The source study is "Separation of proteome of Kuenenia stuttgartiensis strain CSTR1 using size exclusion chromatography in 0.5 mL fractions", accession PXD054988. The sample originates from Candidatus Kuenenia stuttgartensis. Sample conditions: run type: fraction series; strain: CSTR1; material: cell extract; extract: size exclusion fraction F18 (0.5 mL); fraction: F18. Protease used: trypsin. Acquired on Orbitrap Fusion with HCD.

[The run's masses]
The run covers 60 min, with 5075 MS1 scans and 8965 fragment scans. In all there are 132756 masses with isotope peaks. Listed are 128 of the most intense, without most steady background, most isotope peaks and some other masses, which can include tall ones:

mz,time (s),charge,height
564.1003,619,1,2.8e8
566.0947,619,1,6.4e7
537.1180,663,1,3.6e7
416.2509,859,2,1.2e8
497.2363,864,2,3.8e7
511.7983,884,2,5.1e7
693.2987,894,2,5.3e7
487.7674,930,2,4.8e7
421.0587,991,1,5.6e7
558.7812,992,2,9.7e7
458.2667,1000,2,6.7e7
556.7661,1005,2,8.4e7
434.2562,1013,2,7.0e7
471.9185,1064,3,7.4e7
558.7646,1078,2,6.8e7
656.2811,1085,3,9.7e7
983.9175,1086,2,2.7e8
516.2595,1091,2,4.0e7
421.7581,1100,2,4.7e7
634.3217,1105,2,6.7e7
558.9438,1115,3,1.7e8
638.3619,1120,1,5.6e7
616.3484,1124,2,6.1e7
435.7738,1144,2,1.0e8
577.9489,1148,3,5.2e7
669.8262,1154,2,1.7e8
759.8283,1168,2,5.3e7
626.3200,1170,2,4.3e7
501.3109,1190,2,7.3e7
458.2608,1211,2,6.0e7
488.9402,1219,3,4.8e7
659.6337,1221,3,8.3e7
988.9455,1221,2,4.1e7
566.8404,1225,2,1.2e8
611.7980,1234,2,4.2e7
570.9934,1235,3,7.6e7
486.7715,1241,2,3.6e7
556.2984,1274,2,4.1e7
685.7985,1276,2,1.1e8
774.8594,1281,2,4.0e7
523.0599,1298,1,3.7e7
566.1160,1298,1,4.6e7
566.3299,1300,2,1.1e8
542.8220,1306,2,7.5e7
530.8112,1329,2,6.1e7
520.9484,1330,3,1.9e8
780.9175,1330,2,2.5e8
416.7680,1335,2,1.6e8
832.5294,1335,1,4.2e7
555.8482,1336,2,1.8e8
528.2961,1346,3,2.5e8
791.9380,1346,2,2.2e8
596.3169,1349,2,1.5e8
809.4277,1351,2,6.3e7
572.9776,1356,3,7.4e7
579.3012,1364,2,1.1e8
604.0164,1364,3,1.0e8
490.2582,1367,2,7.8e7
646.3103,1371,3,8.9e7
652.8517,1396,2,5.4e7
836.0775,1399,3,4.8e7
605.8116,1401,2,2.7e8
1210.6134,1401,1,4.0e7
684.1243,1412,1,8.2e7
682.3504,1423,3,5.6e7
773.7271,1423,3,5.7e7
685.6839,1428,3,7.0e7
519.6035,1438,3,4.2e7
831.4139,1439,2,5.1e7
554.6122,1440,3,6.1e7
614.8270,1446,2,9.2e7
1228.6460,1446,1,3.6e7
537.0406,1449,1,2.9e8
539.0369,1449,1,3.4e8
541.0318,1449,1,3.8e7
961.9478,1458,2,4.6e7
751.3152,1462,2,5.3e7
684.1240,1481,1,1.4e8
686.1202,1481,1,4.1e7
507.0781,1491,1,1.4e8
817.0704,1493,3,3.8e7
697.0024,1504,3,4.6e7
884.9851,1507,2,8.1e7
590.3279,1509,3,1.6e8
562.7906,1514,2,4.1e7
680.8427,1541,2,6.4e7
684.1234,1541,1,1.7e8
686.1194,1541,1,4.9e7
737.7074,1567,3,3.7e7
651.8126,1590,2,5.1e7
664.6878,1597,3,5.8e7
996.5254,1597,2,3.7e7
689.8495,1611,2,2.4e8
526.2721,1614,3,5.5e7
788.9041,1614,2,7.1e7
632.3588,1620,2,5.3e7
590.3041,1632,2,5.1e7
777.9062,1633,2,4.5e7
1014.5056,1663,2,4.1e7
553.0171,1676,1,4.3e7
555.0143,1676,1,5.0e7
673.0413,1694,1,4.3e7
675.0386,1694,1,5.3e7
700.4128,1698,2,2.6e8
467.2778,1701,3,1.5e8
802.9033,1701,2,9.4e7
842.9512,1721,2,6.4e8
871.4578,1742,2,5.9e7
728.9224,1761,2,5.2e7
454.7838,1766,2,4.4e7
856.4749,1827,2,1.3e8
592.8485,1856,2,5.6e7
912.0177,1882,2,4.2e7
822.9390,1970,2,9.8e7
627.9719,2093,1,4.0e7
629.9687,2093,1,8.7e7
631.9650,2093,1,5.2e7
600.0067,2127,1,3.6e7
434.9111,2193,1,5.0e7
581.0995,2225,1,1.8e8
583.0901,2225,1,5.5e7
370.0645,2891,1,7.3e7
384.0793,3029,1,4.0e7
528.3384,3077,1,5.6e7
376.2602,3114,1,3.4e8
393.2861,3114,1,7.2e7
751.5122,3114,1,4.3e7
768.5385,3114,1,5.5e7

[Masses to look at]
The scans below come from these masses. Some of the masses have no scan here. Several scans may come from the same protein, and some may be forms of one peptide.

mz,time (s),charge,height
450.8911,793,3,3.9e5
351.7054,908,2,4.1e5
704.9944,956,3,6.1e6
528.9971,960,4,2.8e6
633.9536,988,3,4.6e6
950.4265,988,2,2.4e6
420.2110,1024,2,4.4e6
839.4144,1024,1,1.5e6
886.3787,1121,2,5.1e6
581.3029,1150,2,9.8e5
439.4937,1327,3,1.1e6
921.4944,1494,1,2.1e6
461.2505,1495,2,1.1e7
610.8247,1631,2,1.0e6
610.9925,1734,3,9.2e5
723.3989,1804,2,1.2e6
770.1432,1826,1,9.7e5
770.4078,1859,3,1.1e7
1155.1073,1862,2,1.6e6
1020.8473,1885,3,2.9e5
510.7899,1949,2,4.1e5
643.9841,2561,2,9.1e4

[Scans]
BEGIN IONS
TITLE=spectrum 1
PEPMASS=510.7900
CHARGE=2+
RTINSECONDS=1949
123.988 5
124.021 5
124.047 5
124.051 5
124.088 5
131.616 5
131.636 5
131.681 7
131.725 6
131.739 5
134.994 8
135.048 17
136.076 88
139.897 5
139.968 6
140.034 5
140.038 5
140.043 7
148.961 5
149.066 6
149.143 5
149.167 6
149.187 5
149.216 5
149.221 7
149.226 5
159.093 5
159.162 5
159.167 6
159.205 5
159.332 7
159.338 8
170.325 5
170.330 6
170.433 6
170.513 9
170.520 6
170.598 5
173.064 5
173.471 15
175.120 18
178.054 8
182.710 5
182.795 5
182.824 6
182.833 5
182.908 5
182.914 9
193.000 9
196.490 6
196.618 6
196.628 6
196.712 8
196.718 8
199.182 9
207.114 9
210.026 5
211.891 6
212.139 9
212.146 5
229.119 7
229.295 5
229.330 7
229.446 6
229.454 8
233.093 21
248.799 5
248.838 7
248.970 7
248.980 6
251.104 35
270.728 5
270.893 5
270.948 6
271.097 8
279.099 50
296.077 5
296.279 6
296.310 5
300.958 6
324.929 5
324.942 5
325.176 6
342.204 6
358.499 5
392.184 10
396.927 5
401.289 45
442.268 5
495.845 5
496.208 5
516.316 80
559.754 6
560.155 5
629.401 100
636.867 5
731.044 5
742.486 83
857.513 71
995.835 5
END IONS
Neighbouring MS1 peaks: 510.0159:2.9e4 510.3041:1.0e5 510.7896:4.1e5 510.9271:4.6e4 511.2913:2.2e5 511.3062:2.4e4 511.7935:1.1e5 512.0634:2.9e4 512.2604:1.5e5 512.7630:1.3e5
Fragment ions: 136.076 is imm(Y) | 175.120 is y1 | 229.119 is internal DI | 251.104 is a2 | 279.099 is b2 | 342.204 is internal DII | 392.184 is b3 | 401.289 is y3 | 516.316 is y4 | 629.401 is y5 | 742.486 is y6 | 857.513 is y7
Putative IDs:
1) YDIIDLLR: 99%

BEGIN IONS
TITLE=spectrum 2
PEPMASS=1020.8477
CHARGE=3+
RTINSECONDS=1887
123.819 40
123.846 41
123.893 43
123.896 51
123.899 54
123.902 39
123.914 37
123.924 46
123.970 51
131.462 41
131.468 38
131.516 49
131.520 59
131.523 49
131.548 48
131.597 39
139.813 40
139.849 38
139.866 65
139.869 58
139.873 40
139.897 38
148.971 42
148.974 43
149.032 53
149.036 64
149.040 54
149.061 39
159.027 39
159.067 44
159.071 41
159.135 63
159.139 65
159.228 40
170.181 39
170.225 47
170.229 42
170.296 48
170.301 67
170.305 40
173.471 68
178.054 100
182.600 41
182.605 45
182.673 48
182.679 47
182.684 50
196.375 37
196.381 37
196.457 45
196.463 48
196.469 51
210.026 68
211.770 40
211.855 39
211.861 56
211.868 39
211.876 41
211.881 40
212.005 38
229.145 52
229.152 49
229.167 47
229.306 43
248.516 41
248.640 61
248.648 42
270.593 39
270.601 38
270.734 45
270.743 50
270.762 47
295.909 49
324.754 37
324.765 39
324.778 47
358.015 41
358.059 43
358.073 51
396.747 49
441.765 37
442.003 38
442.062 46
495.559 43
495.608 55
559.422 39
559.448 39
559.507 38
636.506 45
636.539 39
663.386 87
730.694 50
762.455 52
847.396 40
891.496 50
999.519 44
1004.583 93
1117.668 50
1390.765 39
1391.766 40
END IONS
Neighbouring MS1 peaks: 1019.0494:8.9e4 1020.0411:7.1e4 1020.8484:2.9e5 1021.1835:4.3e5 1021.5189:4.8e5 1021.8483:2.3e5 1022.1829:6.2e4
Fragment ions: 663.386 is y6 | 762.455 is y7 | 891.496 is y8 | 1004.583 is y9 | 1117.668 is y10 | 1390.765 is y13 | 1391.766 is y13 M+1
Putative IDs:
1) SYAGEGEVHSANNILQGSEIIEVGALQFK: 60%

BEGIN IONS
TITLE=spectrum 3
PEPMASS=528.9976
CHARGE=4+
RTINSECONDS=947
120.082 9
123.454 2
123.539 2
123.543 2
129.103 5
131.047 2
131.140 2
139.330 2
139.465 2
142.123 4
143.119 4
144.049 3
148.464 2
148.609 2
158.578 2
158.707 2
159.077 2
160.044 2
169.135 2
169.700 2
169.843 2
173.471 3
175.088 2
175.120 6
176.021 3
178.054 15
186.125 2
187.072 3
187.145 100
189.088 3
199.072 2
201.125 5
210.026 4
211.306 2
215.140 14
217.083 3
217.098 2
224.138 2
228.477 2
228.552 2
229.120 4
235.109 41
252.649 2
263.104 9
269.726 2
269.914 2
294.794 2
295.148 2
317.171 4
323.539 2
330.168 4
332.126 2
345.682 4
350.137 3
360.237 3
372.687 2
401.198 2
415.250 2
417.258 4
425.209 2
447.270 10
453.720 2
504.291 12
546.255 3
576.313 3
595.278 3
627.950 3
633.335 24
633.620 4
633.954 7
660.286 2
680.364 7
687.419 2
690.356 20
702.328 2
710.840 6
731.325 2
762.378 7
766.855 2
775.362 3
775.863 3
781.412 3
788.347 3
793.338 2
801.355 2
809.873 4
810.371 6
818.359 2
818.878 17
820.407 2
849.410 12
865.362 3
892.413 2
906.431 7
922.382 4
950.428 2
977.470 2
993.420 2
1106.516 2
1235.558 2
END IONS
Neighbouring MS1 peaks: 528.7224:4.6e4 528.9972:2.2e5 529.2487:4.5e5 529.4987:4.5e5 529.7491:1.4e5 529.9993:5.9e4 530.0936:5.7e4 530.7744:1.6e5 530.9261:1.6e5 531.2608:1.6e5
Fragment ions: 120.082 is imm(F) | 159.077 is internal EG-CO | 175.120 is y1 | 186.125 is internal GK | 187.072 is internal EG | 187.145 is a2 | 189.088 is internal SE-CO | 199.072 is internal SE-H2O | 201.125 is internal ID-CO | 215.140 is b2 | 217.083 is internal SE | 217.098 is internal FS-H2O | 224.138 is y4++ | 229.120 is internal ID | 235.109 is internal FS | 263.104 is internal DF | 317.171 is y6++ | 330.168 is b3 | 332.126 is internal DFS-H2O | 350.137 is internal DFS | 360.237 is y3 | 372.687 is y7-H2O++ | 425.209 is y8++ | 447.270 is y4 | 546.255 is y14+++ | 576.313 is y5 | 595.278 is y15+++ | 633.335 is y6 | 633.620 is y16+++ | 633.954 is y16+++ M+1 | 702.328 is y12-NH3++ | 710.840 is y12++ | 762.378 is y7 | 766.855 is y13-NH3++ | 775.362 is y13++ | 775.863 is y13++ M+1 | 809.873 is y14-H2O++ | 810.371 is y14-NH3++ | 818.878 is y14++ | 849.410 is y8 | 892.413 is y15++ | 977.470 is y9 | 1106.516 is y10 | 1235.558 is y11
Putative IDs:
1) TIDFSEK[+57.0215]EEQSEGESGKR: 60%
2) TIDFSEKE[+57.0215]EQSEGESGKR: 10%
The site of the modification is ambiguous.

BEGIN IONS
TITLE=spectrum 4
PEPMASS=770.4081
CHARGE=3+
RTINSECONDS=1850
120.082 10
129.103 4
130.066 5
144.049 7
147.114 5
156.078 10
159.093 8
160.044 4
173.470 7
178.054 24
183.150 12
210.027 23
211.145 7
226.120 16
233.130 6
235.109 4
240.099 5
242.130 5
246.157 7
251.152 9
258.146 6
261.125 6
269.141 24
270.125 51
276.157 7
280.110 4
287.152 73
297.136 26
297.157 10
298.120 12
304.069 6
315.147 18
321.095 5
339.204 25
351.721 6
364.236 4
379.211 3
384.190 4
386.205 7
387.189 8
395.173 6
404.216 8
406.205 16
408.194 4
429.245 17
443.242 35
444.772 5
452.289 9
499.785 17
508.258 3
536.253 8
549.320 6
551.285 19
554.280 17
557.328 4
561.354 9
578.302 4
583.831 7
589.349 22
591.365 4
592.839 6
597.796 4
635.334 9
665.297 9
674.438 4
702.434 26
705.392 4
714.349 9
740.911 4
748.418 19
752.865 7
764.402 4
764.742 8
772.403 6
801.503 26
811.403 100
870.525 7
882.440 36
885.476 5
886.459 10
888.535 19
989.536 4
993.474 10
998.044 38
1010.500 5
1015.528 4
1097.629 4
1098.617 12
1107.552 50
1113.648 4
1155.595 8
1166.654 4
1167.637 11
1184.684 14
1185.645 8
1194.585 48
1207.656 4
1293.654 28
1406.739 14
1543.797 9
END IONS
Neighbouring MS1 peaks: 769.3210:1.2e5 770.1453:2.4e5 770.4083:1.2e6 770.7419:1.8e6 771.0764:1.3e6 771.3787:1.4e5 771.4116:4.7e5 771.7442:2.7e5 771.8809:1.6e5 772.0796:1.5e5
Fragment ions: 120.082 is imm(F) | 129.103 is y1-H2O | 147.114 is y1 | 159.093 is imm(W) | 183.150 is internal PI-CO | 211.145 is internal PI | 226.120 is internal PQ | 233.130 is internal PY-CO | 251.152 is internal LH | 258.146 is y2-H2O | 261.125 is internal PY | 276.157 is y2 | 287.152 is a2 | 297.136 is b2-H2O | 297.157 is internal PQA | 298.120 is b2-NH3 | 315.147 is b2 | 339.204 is internal PIQ | 364.236 is internal LHL | 379.211 is internal QLH | 384.190 is internal SPQA | 386.205 is y3-H2O | 387.189 is y3-NH3 | 395.173 is b3-NH3 | 404.216 is y3 | 406.205 is y6++ | 408.194 is internal PYF | 443.242 is b7-H2O++ | 452.289 is internal PIQL | 499.785 is b8-H2O++ | 508.258 is b4-NH3 | 536.253 is internal PYFQ | 549.320 is b9-H2O++ | 551.285 is y4 | 554.280 is y9++ | 589.349 is internal PIQLH | 592.839 is b10-H2O++ | 597.796 is y10++ | 635.334 is b5-H2O | 665.297 is internal PYFQE | 702.434 is internal PIQLHL | 705.392 is b12-H2O++ | 714.349 is y5 | 740.911 is b13-H2O++ | 748.418 is b6-H2O | 764.402 is precursor-H2O+++ | 764.742 is precursor-NH3+++ | 772.403 is y13++ | 811.403 is y6 | 882.440 is y7 | 885.476 is b7-H2O | 886.459 is b7-NH3 | 989.536 is y17-NH3++ | 993.474 is y8-NH3 | 998.044 is y17++ | 1010.500 is y8 | 1097.629 is b9-H2O | 1098.617 is b9-NH3 | 1107.552 is y9 | 1185.645 is b10-NH3 | 1194.585 is y10 | 1293.654 is y11 | 1406.739 is y12 | 1543.797 is y13
Putative IDs:
1) QWPIQLHLVSPQAPYFQEK: 99%

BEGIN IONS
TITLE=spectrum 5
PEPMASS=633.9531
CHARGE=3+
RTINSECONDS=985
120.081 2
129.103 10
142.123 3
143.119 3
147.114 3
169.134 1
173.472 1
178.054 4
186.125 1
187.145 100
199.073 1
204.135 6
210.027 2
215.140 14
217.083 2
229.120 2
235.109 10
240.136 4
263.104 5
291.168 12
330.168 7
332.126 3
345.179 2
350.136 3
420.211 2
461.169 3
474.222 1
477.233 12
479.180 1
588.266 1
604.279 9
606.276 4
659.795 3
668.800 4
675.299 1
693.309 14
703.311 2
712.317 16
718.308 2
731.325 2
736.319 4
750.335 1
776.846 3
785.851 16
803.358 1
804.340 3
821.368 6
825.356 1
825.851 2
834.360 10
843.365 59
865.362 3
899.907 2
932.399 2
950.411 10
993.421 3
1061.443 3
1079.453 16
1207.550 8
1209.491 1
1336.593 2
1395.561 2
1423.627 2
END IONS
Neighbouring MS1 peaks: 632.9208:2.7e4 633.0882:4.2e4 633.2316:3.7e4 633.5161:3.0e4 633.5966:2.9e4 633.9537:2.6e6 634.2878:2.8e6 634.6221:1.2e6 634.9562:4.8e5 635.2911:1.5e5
Fragment ions: 120.081 is imm(F) | 129.103 is y1-H2O | 147.114 is y1 | 186.125 is y2-H2O | 187.145 is a2 | 199.073 is internal SE-H2O | 204.135 is y2 | 215.140 is b2 | 217.083 is internal SE | 229.120 is internal ID | 235.109 is internal FS | 263.104 is internal DF | 291.168 is y3 | 330.168 is b3 | 332.126 is internal DFS-H2O | 345.179 is internal SEK | 350.136 is internal DFS | 420.211 is y4 | 474.222 is internal SEKE | 477.233 is b4 | 479.180 is internal DFSE | 588.266 is y6-H2O | 604.279 is b10++ | 606.276 is y6 | 659.795 is y12-H2O++ | 668.800 is y12++ | 675.299 is b6-H2O | 693.309 is b6 | 703.311 is b12-H2O++ | 712.317 is b12++ | 776.846 is y14-H2O++ | 785.851 is y14++ | 803.358 is y8-H2O | 804.340 is y8-NH3 | 821.368 is y8 | 834.360 is y15-H2O++ | 843.365 is y15++ | 899.907 is y16++ | 932.399 is y9-H2O | 950.411 is y9 | 1061.443 is y10-H2O | 1079.453 is y10 | 1207.550 is b10 | 1336.593 is y12 | 1423.627 is b12
Putative IDs:
1) TIDFSEKEEQSEGESGK: 99%

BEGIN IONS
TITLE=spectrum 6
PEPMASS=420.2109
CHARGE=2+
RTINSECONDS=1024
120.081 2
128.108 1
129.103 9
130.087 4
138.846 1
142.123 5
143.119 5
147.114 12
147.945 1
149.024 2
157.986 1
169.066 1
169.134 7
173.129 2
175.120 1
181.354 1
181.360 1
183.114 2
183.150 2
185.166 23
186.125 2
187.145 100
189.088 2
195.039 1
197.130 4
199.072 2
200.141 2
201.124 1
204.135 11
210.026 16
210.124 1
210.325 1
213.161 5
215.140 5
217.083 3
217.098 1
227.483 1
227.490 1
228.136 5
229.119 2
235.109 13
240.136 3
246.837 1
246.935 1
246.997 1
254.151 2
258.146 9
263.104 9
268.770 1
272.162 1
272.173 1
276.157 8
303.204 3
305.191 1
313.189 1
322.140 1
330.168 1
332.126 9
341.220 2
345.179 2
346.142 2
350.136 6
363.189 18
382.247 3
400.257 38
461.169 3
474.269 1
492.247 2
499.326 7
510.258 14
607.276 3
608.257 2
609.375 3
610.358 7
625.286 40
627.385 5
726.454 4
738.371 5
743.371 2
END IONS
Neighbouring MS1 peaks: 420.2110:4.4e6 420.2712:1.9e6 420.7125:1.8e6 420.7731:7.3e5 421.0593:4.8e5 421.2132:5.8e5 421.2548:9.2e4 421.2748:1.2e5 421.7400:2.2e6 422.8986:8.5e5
Relative to scan 5, the neutral mass is about 1060.43 Da lighter. The peaks in common include that scan's b2, b3 and y1. Moved by the same mass: scan 5's y12 to 276.157 (y2 here).
Fragment ions: 120.081 is imm(F) | 129.103 is y1-H2O | 130.087 is y1-NH3 | 147.114 is y1 | 187.145 is a2 | 189.088 is internal SE-CO | 197.130 is b2-H2O | 199.072 is internal SE-H2O | 201.124 is internal ID-CO | 215.140 is b2 | 217.083 is internal SE | 217.098 is internal FS-H2O | 229.119 is internal ID | 235.109 is internal FS | 258.146 is y2-H2O | 263.104 is internal DF | 276.157 is y2 | 330.168 is b3 | 332.126 is internal DFS-H2O | 345.179 is y3-H2O | 350.136 is internal DFS | 363.189 is y3 | 492.247 is y4-H2O | 510.258 is y4 | 607.276 is y5-H2O | 608.257 is y5-NH3 | 625.286 is y5 | 738.371 is y6
Putative IDs:
1) TIDFSEK: 99%
Further peaks fit a co-eluting peptide: IVQVPVGK [z=2] - 204.135 is y2 | 213.161 is b2 | 303.204 is y3 | 341.220 is b3 | 400.257 is y4 | 499.326 is y5 | 627.385 is y6 | 726.454 is y7

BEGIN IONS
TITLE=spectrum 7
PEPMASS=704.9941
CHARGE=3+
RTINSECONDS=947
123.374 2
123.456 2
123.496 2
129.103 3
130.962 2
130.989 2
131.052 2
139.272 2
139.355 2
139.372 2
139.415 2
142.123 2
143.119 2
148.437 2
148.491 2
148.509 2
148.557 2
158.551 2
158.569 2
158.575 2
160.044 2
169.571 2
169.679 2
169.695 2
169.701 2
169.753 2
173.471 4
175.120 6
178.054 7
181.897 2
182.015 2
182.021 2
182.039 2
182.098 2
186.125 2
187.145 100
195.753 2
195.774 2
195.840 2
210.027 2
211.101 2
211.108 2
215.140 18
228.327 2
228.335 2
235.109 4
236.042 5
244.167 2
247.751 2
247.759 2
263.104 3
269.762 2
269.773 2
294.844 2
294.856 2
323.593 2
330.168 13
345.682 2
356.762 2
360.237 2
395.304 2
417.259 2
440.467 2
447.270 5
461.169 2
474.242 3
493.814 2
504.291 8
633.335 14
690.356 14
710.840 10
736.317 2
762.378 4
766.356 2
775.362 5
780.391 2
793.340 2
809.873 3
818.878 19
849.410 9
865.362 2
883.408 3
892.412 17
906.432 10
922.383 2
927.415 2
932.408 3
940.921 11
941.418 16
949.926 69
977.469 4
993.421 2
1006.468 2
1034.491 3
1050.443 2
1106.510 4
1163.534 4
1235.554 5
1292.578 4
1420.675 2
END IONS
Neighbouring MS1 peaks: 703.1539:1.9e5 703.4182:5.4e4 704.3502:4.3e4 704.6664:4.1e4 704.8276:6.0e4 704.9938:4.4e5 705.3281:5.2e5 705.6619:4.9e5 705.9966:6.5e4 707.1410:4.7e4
Against scan 5, this peptide measures about 213.12 Da heavier. Shared peaks include scan 5's b2 and b3. Moved by the same mass: that scan's y1 to 360.237 (y2 here), y2 to 417.259 (y3 here), y3 to 504.291 (y4 here), y4 to 633.335 (y5 here), y8 to 1034.491 (y9 here).
Fragment ions: 175.120 is y1 | 187.145 is a2 | 215.140 is b2 | 235.109 is internal FS | 263.104 is internal DF | 330.168 is b3 | 345.682 is y6++ | 360.237 is y2 | 417.259 is y3 | 504.291 is y4 | 633.335 is y5 | 690.356 is y6 | 710.840 is y12++ | 766.356 is y13-H2O++ | 775.362 is y13++ | 809.873 is y14-H2O++ | 818.878 is y14++ | 883.408 is y15-H2O++ | 892.412 is y15++ | 906.432 is y8 | 940.921 is y16-H2O++ | 941.418 is y16-NH3++ | 949.926 is y16++ | 1006.468 is y17++ | 1034.491 is y9 | 1163.534 is y10 | 1292.578 is y11 | 1420.675 is y12
Putative IDs:
1) TIDFSEKEEQSEGESGK[+57.0215]R: 60%
2) TIDFSEK[+57.0215]EEQSEGESGKR: 10%
3) TIDFSEKE[+57.0215]EQSEGESGKR: 5%
4) TIDFSEKEEQSEGE[+57.0215]SGKR: 5%
The site of the modification is ambiguous.

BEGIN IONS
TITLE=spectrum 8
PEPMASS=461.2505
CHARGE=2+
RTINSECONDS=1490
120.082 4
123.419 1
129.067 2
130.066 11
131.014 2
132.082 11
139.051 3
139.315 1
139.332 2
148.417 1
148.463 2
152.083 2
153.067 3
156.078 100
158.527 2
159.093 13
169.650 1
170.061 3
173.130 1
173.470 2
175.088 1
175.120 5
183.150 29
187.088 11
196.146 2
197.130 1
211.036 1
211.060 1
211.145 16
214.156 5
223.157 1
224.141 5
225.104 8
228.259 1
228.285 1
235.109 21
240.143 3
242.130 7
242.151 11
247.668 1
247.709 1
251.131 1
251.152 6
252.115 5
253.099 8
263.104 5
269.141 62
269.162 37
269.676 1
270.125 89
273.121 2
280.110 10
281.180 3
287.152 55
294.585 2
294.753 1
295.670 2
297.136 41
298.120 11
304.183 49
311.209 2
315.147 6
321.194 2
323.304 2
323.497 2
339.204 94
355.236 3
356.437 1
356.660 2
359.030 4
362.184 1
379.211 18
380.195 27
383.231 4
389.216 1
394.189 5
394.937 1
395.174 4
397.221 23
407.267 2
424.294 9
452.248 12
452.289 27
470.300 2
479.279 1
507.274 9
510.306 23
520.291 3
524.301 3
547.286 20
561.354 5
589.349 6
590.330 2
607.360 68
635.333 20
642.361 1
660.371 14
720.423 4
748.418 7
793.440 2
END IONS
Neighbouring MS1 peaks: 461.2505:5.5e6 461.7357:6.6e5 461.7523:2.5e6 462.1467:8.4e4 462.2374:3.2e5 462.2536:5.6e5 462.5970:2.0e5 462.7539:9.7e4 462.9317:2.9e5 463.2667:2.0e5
Relative to scan 4, the neutral mass is about 1387.72 Da lighter. Recurring here: scan 4's b2. Shifted by that mass, divided by the ion's charge: that scan's y13 to 156.078 (y1 here), y17++ to 304.183 (y5++ here).
Fragment ions: 156.078 is y1 | 159.093 is imm(W) | 183.150 is internal PI-CO | 211.145 is internal PI | 214.156 is internal IQ-CO | 242.151 is internal IQ | 251.152 is y2-H2O | 269.162 is y2 | 287.152 is a2 | 295.670 is y5-NH3++ | 297.136 is b2-H2O | 298.120 is b2-NH3 | 304.183 is y5++ | 315.147 is b2 | 339.204 is internal PIQ | 355.236 is internal IQL | 379.211 is y3-H2O | 380.195 is y3-NH3 | 394.189 is b3-H2O | 395.174 is b3-NH3 | 397.221 is y3 | 452.248 is precursor-H2O++ | 452.289 is internal PIQL | 507.274 is b4-H2O | 510.306 is y4 | 590.330 is y5-NH3 | 607.360 is y5 | 635.333 is b5-H2O | 748.418 is b6-H2O | 793.440 is y6
Putative IDs:
1) QWPIQLH: 99%

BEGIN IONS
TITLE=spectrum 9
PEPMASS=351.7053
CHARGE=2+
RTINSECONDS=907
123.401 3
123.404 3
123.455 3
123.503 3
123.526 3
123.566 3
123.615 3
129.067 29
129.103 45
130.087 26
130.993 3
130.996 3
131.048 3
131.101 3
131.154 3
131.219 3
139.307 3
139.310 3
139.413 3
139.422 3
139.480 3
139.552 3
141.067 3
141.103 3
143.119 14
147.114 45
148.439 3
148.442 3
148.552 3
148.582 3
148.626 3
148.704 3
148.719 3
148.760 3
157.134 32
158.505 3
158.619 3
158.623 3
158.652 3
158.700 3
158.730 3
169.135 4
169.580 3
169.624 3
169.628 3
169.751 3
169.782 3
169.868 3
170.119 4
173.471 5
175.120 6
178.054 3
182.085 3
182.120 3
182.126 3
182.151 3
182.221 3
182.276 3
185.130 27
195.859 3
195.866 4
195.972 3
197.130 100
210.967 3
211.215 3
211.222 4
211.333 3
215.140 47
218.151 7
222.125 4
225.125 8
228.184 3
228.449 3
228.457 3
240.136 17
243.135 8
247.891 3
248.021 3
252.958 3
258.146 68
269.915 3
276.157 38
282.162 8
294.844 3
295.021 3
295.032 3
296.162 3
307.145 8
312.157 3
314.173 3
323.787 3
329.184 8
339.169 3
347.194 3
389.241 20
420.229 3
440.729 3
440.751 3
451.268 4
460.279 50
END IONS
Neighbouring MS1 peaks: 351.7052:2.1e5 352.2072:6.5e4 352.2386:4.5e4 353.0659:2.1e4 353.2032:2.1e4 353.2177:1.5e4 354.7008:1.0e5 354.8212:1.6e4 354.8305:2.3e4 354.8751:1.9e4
Fragment ions: none
Putative IDs: not identified

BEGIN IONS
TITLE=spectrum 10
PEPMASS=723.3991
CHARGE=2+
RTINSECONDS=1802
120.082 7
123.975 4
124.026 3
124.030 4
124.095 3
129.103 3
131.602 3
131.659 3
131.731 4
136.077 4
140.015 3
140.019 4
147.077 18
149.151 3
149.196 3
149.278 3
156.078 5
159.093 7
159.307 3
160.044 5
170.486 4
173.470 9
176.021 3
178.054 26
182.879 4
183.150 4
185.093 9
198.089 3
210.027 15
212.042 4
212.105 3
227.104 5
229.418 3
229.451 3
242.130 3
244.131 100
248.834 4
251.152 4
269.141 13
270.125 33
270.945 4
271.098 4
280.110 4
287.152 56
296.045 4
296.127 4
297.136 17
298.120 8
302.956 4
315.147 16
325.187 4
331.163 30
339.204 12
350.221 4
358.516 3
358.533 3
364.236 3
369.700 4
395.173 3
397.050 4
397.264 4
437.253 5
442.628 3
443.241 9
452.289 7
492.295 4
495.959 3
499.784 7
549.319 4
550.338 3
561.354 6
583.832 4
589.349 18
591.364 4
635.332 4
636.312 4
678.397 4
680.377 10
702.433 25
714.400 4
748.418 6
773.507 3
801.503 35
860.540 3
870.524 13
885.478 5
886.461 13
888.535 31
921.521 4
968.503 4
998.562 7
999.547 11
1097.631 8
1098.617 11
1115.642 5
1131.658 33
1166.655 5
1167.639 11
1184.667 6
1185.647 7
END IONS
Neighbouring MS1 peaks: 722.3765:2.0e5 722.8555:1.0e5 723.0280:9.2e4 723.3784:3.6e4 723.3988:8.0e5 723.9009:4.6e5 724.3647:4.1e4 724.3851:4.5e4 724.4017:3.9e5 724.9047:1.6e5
Relative to scan 8, the neutral mass is about 524.30 Da heavier. The peaks in common include that scan's b2. Moved by the same mass: scan 8's y1 to 680.377 (y6 here), y3 to 921.521 (y8 here), y5 to 1131.658 (y10 here).
Fragment ions: 147.077 is y1 | 159.093 is imm(W) | 185.093 is internal SP | 227.104 is y2-NH3 | 244.131 is y2 | 251.152 is internal LH | 287.152 is a2 | 297.136 is b2-H2O | 298.120 is b2-NH3 | 315.147 is b2 | 331.163 is y3 | 339.204 is internal PIQ | 350.221 is internal HLV | 364.236 is internal LHL | 395.173 is b3-NH3 | 437.253 is internal HLVS | 443.241 is b7-H2O++ | 452.289 is internal PIQL | 492.295 is internal IQLH | 499.784 is b8-H2O++ | 549.319 is b9-H2O++ | 589.349 is internal PIQLH | 635.332 is b5-H2O | 636.312 is b5-NH3 | 680.377 is y6 | 702.433 is internal PIQLHL | 714.400 is precursor-H2O++ | 748.418 is b6-H2O | 885.478 is b7-H2O | 886.461 is b7-NH3 | 921.521 is y8 | 998.562 is b8-H2O | 999.547 is b8-NH3 | 1097.631 is b9-H2O | 1098.617 is b9-NH3 | 1115.642 is b9 | 1131.658 is y10 | 1184.667 is b10-H2O | 1185.647 is b10-NH3
Putative IDs:
1) QWPIQLHLVSPQ: 99%

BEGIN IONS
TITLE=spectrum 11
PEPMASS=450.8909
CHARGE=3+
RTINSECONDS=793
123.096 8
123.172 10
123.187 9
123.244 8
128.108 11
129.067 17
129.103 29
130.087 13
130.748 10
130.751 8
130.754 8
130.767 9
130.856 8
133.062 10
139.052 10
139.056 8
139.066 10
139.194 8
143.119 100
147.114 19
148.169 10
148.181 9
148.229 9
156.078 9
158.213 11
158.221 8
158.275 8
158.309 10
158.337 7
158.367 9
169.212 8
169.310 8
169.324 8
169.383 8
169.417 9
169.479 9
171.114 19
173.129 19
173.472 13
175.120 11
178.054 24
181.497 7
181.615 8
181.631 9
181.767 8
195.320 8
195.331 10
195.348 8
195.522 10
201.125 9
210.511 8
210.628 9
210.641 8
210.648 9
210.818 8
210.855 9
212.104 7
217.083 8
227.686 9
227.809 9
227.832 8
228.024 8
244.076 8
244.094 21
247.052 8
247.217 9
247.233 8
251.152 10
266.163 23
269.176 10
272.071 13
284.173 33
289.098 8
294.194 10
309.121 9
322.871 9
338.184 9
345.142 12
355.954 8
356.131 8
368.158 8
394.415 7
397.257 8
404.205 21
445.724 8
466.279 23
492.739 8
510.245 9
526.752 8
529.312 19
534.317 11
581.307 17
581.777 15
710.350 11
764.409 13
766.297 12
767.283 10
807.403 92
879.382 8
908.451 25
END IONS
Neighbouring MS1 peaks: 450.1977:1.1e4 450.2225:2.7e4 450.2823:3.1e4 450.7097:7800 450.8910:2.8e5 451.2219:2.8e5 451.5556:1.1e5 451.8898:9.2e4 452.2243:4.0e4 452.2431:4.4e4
Fragment ions: 129.103 is y1-H2O | 130.087 is y1-NH3 | 143.119 is a2 | 147.114 is y1 | 171.114 is b2 | 266.163 is y2-H2O | 284.173 is y2 | 397.257 is y3 | 526.752 is y8++ | 534.317 is y4 | 581.777 is y9-H2O++ | 764.409 is y6
Putative IDs:
1) AVQC[+57.0215]QTEHIHK: 99%
Further peaks fit a co-eluting peptide: VTDQTPEDKYR [z=3] - 175.120 is y1 | 201.125 is b2 | 338.184 is y2 | 466.279 is y3 | 581.307 is y4 | 710.350 is y5 | 807.403 is y6 | 908.451 is y7

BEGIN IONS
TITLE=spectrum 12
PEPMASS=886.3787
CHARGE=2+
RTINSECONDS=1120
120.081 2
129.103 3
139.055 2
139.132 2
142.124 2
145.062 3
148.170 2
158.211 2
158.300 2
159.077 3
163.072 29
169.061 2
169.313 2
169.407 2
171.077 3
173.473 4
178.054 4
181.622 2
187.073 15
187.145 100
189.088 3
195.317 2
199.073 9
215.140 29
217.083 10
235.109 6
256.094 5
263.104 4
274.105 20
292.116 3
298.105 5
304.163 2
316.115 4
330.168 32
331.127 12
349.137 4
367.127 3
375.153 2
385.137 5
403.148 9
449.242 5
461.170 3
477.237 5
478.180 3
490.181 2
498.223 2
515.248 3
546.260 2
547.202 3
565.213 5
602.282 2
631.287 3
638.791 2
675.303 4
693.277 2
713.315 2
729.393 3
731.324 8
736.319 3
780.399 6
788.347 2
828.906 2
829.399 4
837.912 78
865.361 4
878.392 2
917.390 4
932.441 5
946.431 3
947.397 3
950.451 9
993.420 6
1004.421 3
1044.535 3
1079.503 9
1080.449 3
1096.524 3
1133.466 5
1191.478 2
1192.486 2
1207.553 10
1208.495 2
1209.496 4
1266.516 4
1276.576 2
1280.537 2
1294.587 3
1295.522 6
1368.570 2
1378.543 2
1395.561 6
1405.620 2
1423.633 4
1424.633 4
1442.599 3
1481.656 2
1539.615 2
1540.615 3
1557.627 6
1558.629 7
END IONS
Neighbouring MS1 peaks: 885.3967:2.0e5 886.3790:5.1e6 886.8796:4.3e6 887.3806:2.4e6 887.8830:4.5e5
Relative to scan 5, this peptide measures about 128.09 Da lighter. Recurring here: scan 5's b2, b3, b4, b10 and b12. Moved by the same mass: scan 5's y3 to 163.072 (y2 here), y4 to 292.116 (y3 here), y6 to 478.180 (y5 here), y8 to 693.277 (y7 here), y12 to 1208.495 (y11 here).
Fragment ions: 120.081 is imm(F) | 145.062 is y2-H2O | 159.077 is internal EG-CO | 163.072 is y2 | 169.061 is internal EG-H2O | 187.073 is internal EG | 187.145 is a2 | 189.088 is internal SE-CO | 199.073 is internal SE-H2O | 215.140 is b2 | 217.083 is internal SE | 235.109 is internal FS | 263.104 is internal DF | 274.105 is y3-H2O | 292.116 is y3 | 298.105 is internal EGE-H2O | 316.115 is internal EGE | 330.168 is b3 | 331.127 is y4-H2O | 349.137 is y4 | 403.148 is internal SEGE | 449.242 is a4 | 477.237 is b4 | 478.180 is y5 | 515.248 is internal KEEQ | 546.260 is b5-H2O | 547.202 is y6-H2O | 565.213 is y6 | 638.791 is b11-H2O++ | 675.303 is b6-H2O | 693.277 is y7 | 932.441 is b8-H2O | 950.451 is b8 | 1079.503 is b9 | 1191.478 is y11-NH3 | 1192.486 is y11-NH3 M+1 | 1207.553 is b10 | 1208.495 is y11 | 1276.576 is b11-H2O | 1294.587 is b11 | 1295.522 is y12 | 1405.620 is b12-H2O | 1423.633 is b12 | 1424.633 is b12 M+1 | 1442.599 is y13 | 1539.615 is y14-H2O | 1540.615 is y14-H2O M+1 | 1557.627 is y14 | 1558.629 is y14 M+1
Putative IDs:
1) TIDFSEKEEQSEGESG: 99%

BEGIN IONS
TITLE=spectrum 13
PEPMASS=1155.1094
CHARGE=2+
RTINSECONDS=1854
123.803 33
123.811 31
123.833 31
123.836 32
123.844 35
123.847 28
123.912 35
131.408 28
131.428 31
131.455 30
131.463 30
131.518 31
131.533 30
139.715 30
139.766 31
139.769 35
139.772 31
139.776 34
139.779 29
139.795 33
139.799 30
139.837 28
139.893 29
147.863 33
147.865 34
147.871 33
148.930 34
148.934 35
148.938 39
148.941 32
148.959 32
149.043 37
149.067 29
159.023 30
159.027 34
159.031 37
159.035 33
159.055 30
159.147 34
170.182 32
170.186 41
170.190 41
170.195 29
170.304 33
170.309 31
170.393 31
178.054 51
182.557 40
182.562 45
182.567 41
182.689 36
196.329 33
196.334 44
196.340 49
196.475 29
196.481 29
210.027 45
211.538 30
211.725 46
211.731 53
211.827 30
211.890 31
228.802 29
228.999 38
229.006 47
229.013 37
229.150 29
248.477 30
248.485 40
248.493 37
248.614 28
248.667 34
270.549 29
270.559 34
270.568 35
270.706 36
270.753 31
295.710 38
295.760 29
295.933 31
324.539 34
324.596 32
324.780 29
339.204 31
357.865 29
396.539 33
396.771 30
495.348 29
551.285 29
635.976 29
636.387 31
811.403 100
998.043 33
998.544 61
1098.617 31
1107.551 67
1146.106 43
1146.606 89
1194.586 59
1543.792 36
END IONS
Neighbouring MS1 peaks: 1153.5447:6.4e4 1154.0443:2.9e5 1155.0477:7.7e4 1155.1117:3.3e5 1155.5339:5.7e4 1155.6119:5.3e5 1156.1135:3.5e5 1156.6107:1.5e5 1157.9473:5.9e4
Same neutral mass as scan 4, at another charge and at about the same time. The peaks in common include scan 4's y4, y6, y9, y10, y13 and y17++.
Fragment ions: 551.285 is y4 | 811.403 is y6 | 998.043 is y17++ | 998.544 is y17++ M+1 | 1098.617 is b9-NH3 | 1107.551 is y9 | 1146.106 is precursor-H2O++ | 1146.606 is precursor-NH3++ | 1194.586 is y10 | 1543.792 is y13
Putative IDs:
1) QWPIQLHLVSPQAPYFQEK: 90%

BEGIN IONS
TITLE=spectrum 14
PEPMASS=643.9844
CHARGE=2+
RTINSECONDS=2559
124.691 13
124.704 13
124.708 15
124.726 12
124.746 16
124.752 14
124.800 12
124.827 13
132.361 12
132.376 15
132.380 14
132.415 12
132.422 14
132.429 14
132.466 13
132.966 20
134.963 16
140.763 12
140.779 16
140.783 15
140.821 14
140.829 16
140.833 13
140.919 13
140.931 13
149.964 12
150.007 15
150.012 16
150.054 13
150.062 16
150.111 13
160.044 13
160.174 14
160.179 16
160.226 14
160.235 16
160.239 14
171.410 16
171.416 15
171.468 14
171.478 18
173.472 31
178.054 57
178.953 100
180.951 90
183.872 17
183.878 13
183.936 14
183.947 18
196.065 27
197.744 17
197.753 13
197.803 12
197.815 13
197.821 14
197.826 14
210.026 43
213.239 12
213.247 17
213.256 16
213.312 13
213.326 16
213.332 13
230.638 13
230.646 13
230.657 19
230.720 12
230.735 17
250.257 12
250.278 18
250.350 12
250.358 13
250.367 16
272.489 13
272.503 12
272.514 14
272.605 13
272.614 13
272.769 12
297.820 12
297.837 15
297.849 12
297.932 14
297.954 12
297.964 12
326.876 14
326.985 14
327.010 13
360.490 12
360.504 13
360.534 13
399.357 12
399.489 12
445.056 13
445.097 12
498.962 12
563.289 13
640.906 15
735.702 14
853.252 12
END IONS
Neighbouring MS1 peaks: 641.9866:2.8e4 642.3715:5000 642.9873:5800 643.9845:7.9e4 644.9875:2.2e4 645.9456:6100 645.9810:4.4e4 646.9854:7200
Fragment ions: none
Putative IDs: unknown

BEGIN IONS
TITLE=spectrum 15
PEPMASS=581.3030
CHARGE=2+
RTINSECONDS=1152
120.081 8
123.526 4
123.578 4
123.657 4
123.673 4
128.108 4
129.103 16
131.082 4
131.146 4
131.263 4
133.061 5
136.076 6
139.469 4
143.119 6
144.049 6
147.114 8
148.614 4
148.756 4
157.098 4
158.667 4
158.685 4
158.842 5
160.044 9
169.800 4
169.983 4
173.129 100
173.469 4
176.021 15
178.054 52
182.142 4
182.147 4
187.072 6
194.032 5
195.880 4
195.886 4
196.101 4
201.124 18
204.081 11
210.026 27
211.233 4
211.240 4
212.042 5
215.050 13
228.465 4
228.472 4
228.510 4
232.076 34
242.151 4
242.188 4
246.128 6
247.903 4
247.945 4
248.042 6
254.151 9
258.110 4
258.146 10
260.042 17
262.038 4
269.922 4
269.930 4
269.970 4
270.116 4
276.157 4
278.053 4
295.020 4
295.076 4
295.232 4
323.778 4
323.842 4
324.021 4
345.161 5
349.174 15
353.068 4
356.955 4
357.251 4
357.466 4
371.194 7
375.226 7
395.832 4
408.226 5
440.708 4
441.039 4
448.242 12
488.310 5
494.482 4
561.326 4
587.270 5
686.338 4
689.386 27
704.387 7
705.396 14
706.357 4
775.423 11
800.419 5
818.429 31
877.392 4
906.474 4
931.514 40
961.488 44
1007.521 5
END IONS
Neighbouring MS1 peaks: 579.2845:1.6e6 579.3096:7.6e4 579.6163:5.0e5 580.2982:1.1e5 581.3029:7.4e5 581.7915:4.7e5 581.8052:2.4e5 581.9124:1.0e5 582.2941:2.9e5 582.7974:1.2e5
Fragment ions: 129.103 is y1-H2O | 147.114 is y1 | 173.129 is a2 | 201.124 is b2 | 258.110 is internal GEA | 258.146 is b3 | 276.157 is y2 | 371.194 is internal IGEA | 375.226 is y3 | 488.310 is y4 | 704.387 is y6 | 775.423 is y7 | 961.488 is y9
Putative IDs:
1) SIGEATDIVEK: 99%
Further peaks fit a co-eluting peptide: AC[+57.0215]LEGAIVSDK [z=2] - 232.076 is b2 | 345.161 is b3 | 349.174 is y3 | 448.242 is y4 | 561.326 is y5 | 689.386 is y7 | 818.429 is y8 | 931.514 is y9

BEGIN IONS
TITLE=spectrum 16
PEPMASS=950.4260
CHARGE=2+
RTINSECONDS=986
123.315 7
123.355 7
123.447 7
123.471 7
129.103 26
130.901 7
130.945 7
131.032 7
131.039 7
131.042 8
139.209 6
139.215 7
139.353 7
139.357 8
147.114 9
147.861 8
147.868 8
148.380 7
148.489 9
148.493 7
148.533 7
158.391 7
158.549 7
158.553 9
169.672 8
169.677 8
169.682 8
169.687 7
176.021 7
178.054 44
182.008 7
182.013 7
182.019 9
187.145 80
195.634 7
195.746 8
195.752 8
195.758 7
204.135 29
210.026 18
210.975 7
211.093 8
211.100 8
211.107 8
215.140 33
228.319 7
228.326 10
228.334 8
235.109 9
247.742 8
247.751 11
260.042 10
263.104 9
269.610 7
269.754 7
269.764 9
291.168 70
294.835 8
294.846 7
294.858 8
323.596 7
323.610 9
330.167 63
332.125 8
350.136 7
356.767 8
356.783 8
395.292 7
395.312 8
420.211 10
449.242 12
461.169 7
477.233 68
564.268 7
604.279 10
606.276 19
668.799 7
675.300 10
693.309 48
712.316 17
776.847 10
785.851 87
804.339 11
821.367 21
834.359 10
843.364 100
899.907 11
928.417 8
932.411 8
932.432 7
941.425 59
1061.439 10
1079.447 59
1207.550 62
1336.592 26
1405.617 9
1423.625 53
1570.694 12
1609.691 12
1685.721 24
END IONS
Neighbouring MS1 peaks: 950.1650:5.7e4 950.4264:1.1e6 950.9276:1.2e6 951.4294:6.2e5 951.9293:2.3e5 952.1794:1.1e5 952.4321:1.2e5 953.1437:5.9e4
The same neutral mass as scan 5, in a different charge state and at about the same time. Shared peaks include that scan's y6, y8, y10, y12, y12++, y14++, y15++ and y16++.
Fragment ions: 129.103 is y1-H2O | 147.114 is y1 | 187.145 is a2 | 204.135 is y2 | 215.140 is b2 | 235.109 is internal FS | 263.104 is internal DF | 291.168 is y3 | 330.167 is b3 | 332.125 is internal DFS-H2O | 350.136 is internal DFS | 420.211 is y4 | 449.242 is a4 | 477.233 is b4 | 564.268 is b5 | 604.279 is b10++ | 606.276 is y6 | 668.799 is y12++ | 675.300 is b6-H2O | 693.309 is b6 | 712.316 is b12++ | 776.847 is y14-H2O++ | 785.851 is y14++ | 804.339 is y8-NH3 | 821.367 is y8 | 834.359 is y15-H2O++ | 843.364 is y15++ | 899.907 is y16++ | 932.432 is b8-H2O | 941.425 is precursor-H2O++ | 1061.439 is y10-H2O | 1079.447 is y10 | 1207.550 is b10 | 1336.592 is y12 | 1405.617 is b12-H2O | 1423.625 is b12 | 1570.694 is y14 | 1609.691 is b14 | 1685.721 is y15
Putative IDs:
1) TIDFSEKEEQSEGESGK: 99%

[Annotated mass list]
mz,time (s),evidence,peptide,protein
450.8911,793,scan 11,AVQC[+57.0215]QTEHIHK,hagH
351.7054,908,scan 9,not assigned,-
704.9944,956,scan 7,TIDFSEKEEQSEGESGK[+57.0215]R (site uncertain),4Fe-4S ferredoxin (Q1Q7P0)
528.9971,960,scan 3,TIDFSEK[+57.0215]EEQSEGESGKR (uncertain),"4Fe-4S ferredoxin (Q1Q7P0), if the peptide is right"
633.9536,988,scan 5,TIDFSEKEEQSEGESGK,4Fe-4S ferredoxin (Q1Q7P0)
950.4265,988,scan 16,TIDFSEKEEQSEGESGK,4Fe-4S ferredoxin (Q1Q7P0)
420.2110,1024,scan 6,TIDFSEK,4Fe-4S ferredoxin (Q1Q7P0)
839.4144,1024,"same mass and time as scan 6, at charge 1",TIDFSEK,4Fe-4S ferredoxin (Q1Q7P0)
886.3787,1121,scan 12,TIDFSEKEEQSEGESG,4Fe-4S ferredoxin (Q1Q7P0)
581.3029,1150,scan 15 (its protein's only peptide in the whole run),SIGEATDIVEK,hisS (rests on one peptide)
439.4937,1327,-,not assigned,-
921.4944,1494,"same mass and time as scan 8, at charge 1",QWPIQLH,4Fe-4S ferredoxin (Q1Q7P0)
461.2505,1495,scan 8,QWPIQLH,4Fe-4S ferredoxin (Q1Q7P0)
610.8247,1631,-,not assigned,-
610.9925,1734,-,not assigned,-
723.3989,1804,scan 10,QWPIQLHLVSPQ,4Fe-4S ferredoxin (Q1Q7P0)
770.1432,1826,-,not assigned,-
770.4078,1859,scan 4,QWPIQLHLVSPQAPYFQEK,4Fe-4S ferredoxin (Q1Q7P0)
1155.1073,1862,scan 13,QWPIQLHLVSPQAPYFQEK,4Fe-4S ferredoxin (Q1Q7P0)
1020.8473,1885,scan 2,SYAGEGEVHSANNILQGSEIIEVGALQFK (uncertain),"hagH, if the peptide is right"
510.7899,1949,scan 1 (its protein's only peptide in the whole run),YDIIDLLR,pabB (rests on one peptide)
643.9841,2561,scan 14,not assigned,-

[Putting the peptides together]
- Scans 4, 5, 6, 7, 8, 10, 12, 13 and 16: 7 peptides of 4Fe-4S ferredoxin (KsCSTR_40350, Q1Q7P0, Kuenenia stuttgartiensis). These scans cover residues 9-26 and 32-50 of its 153 residues. Scan 3 may belong here too.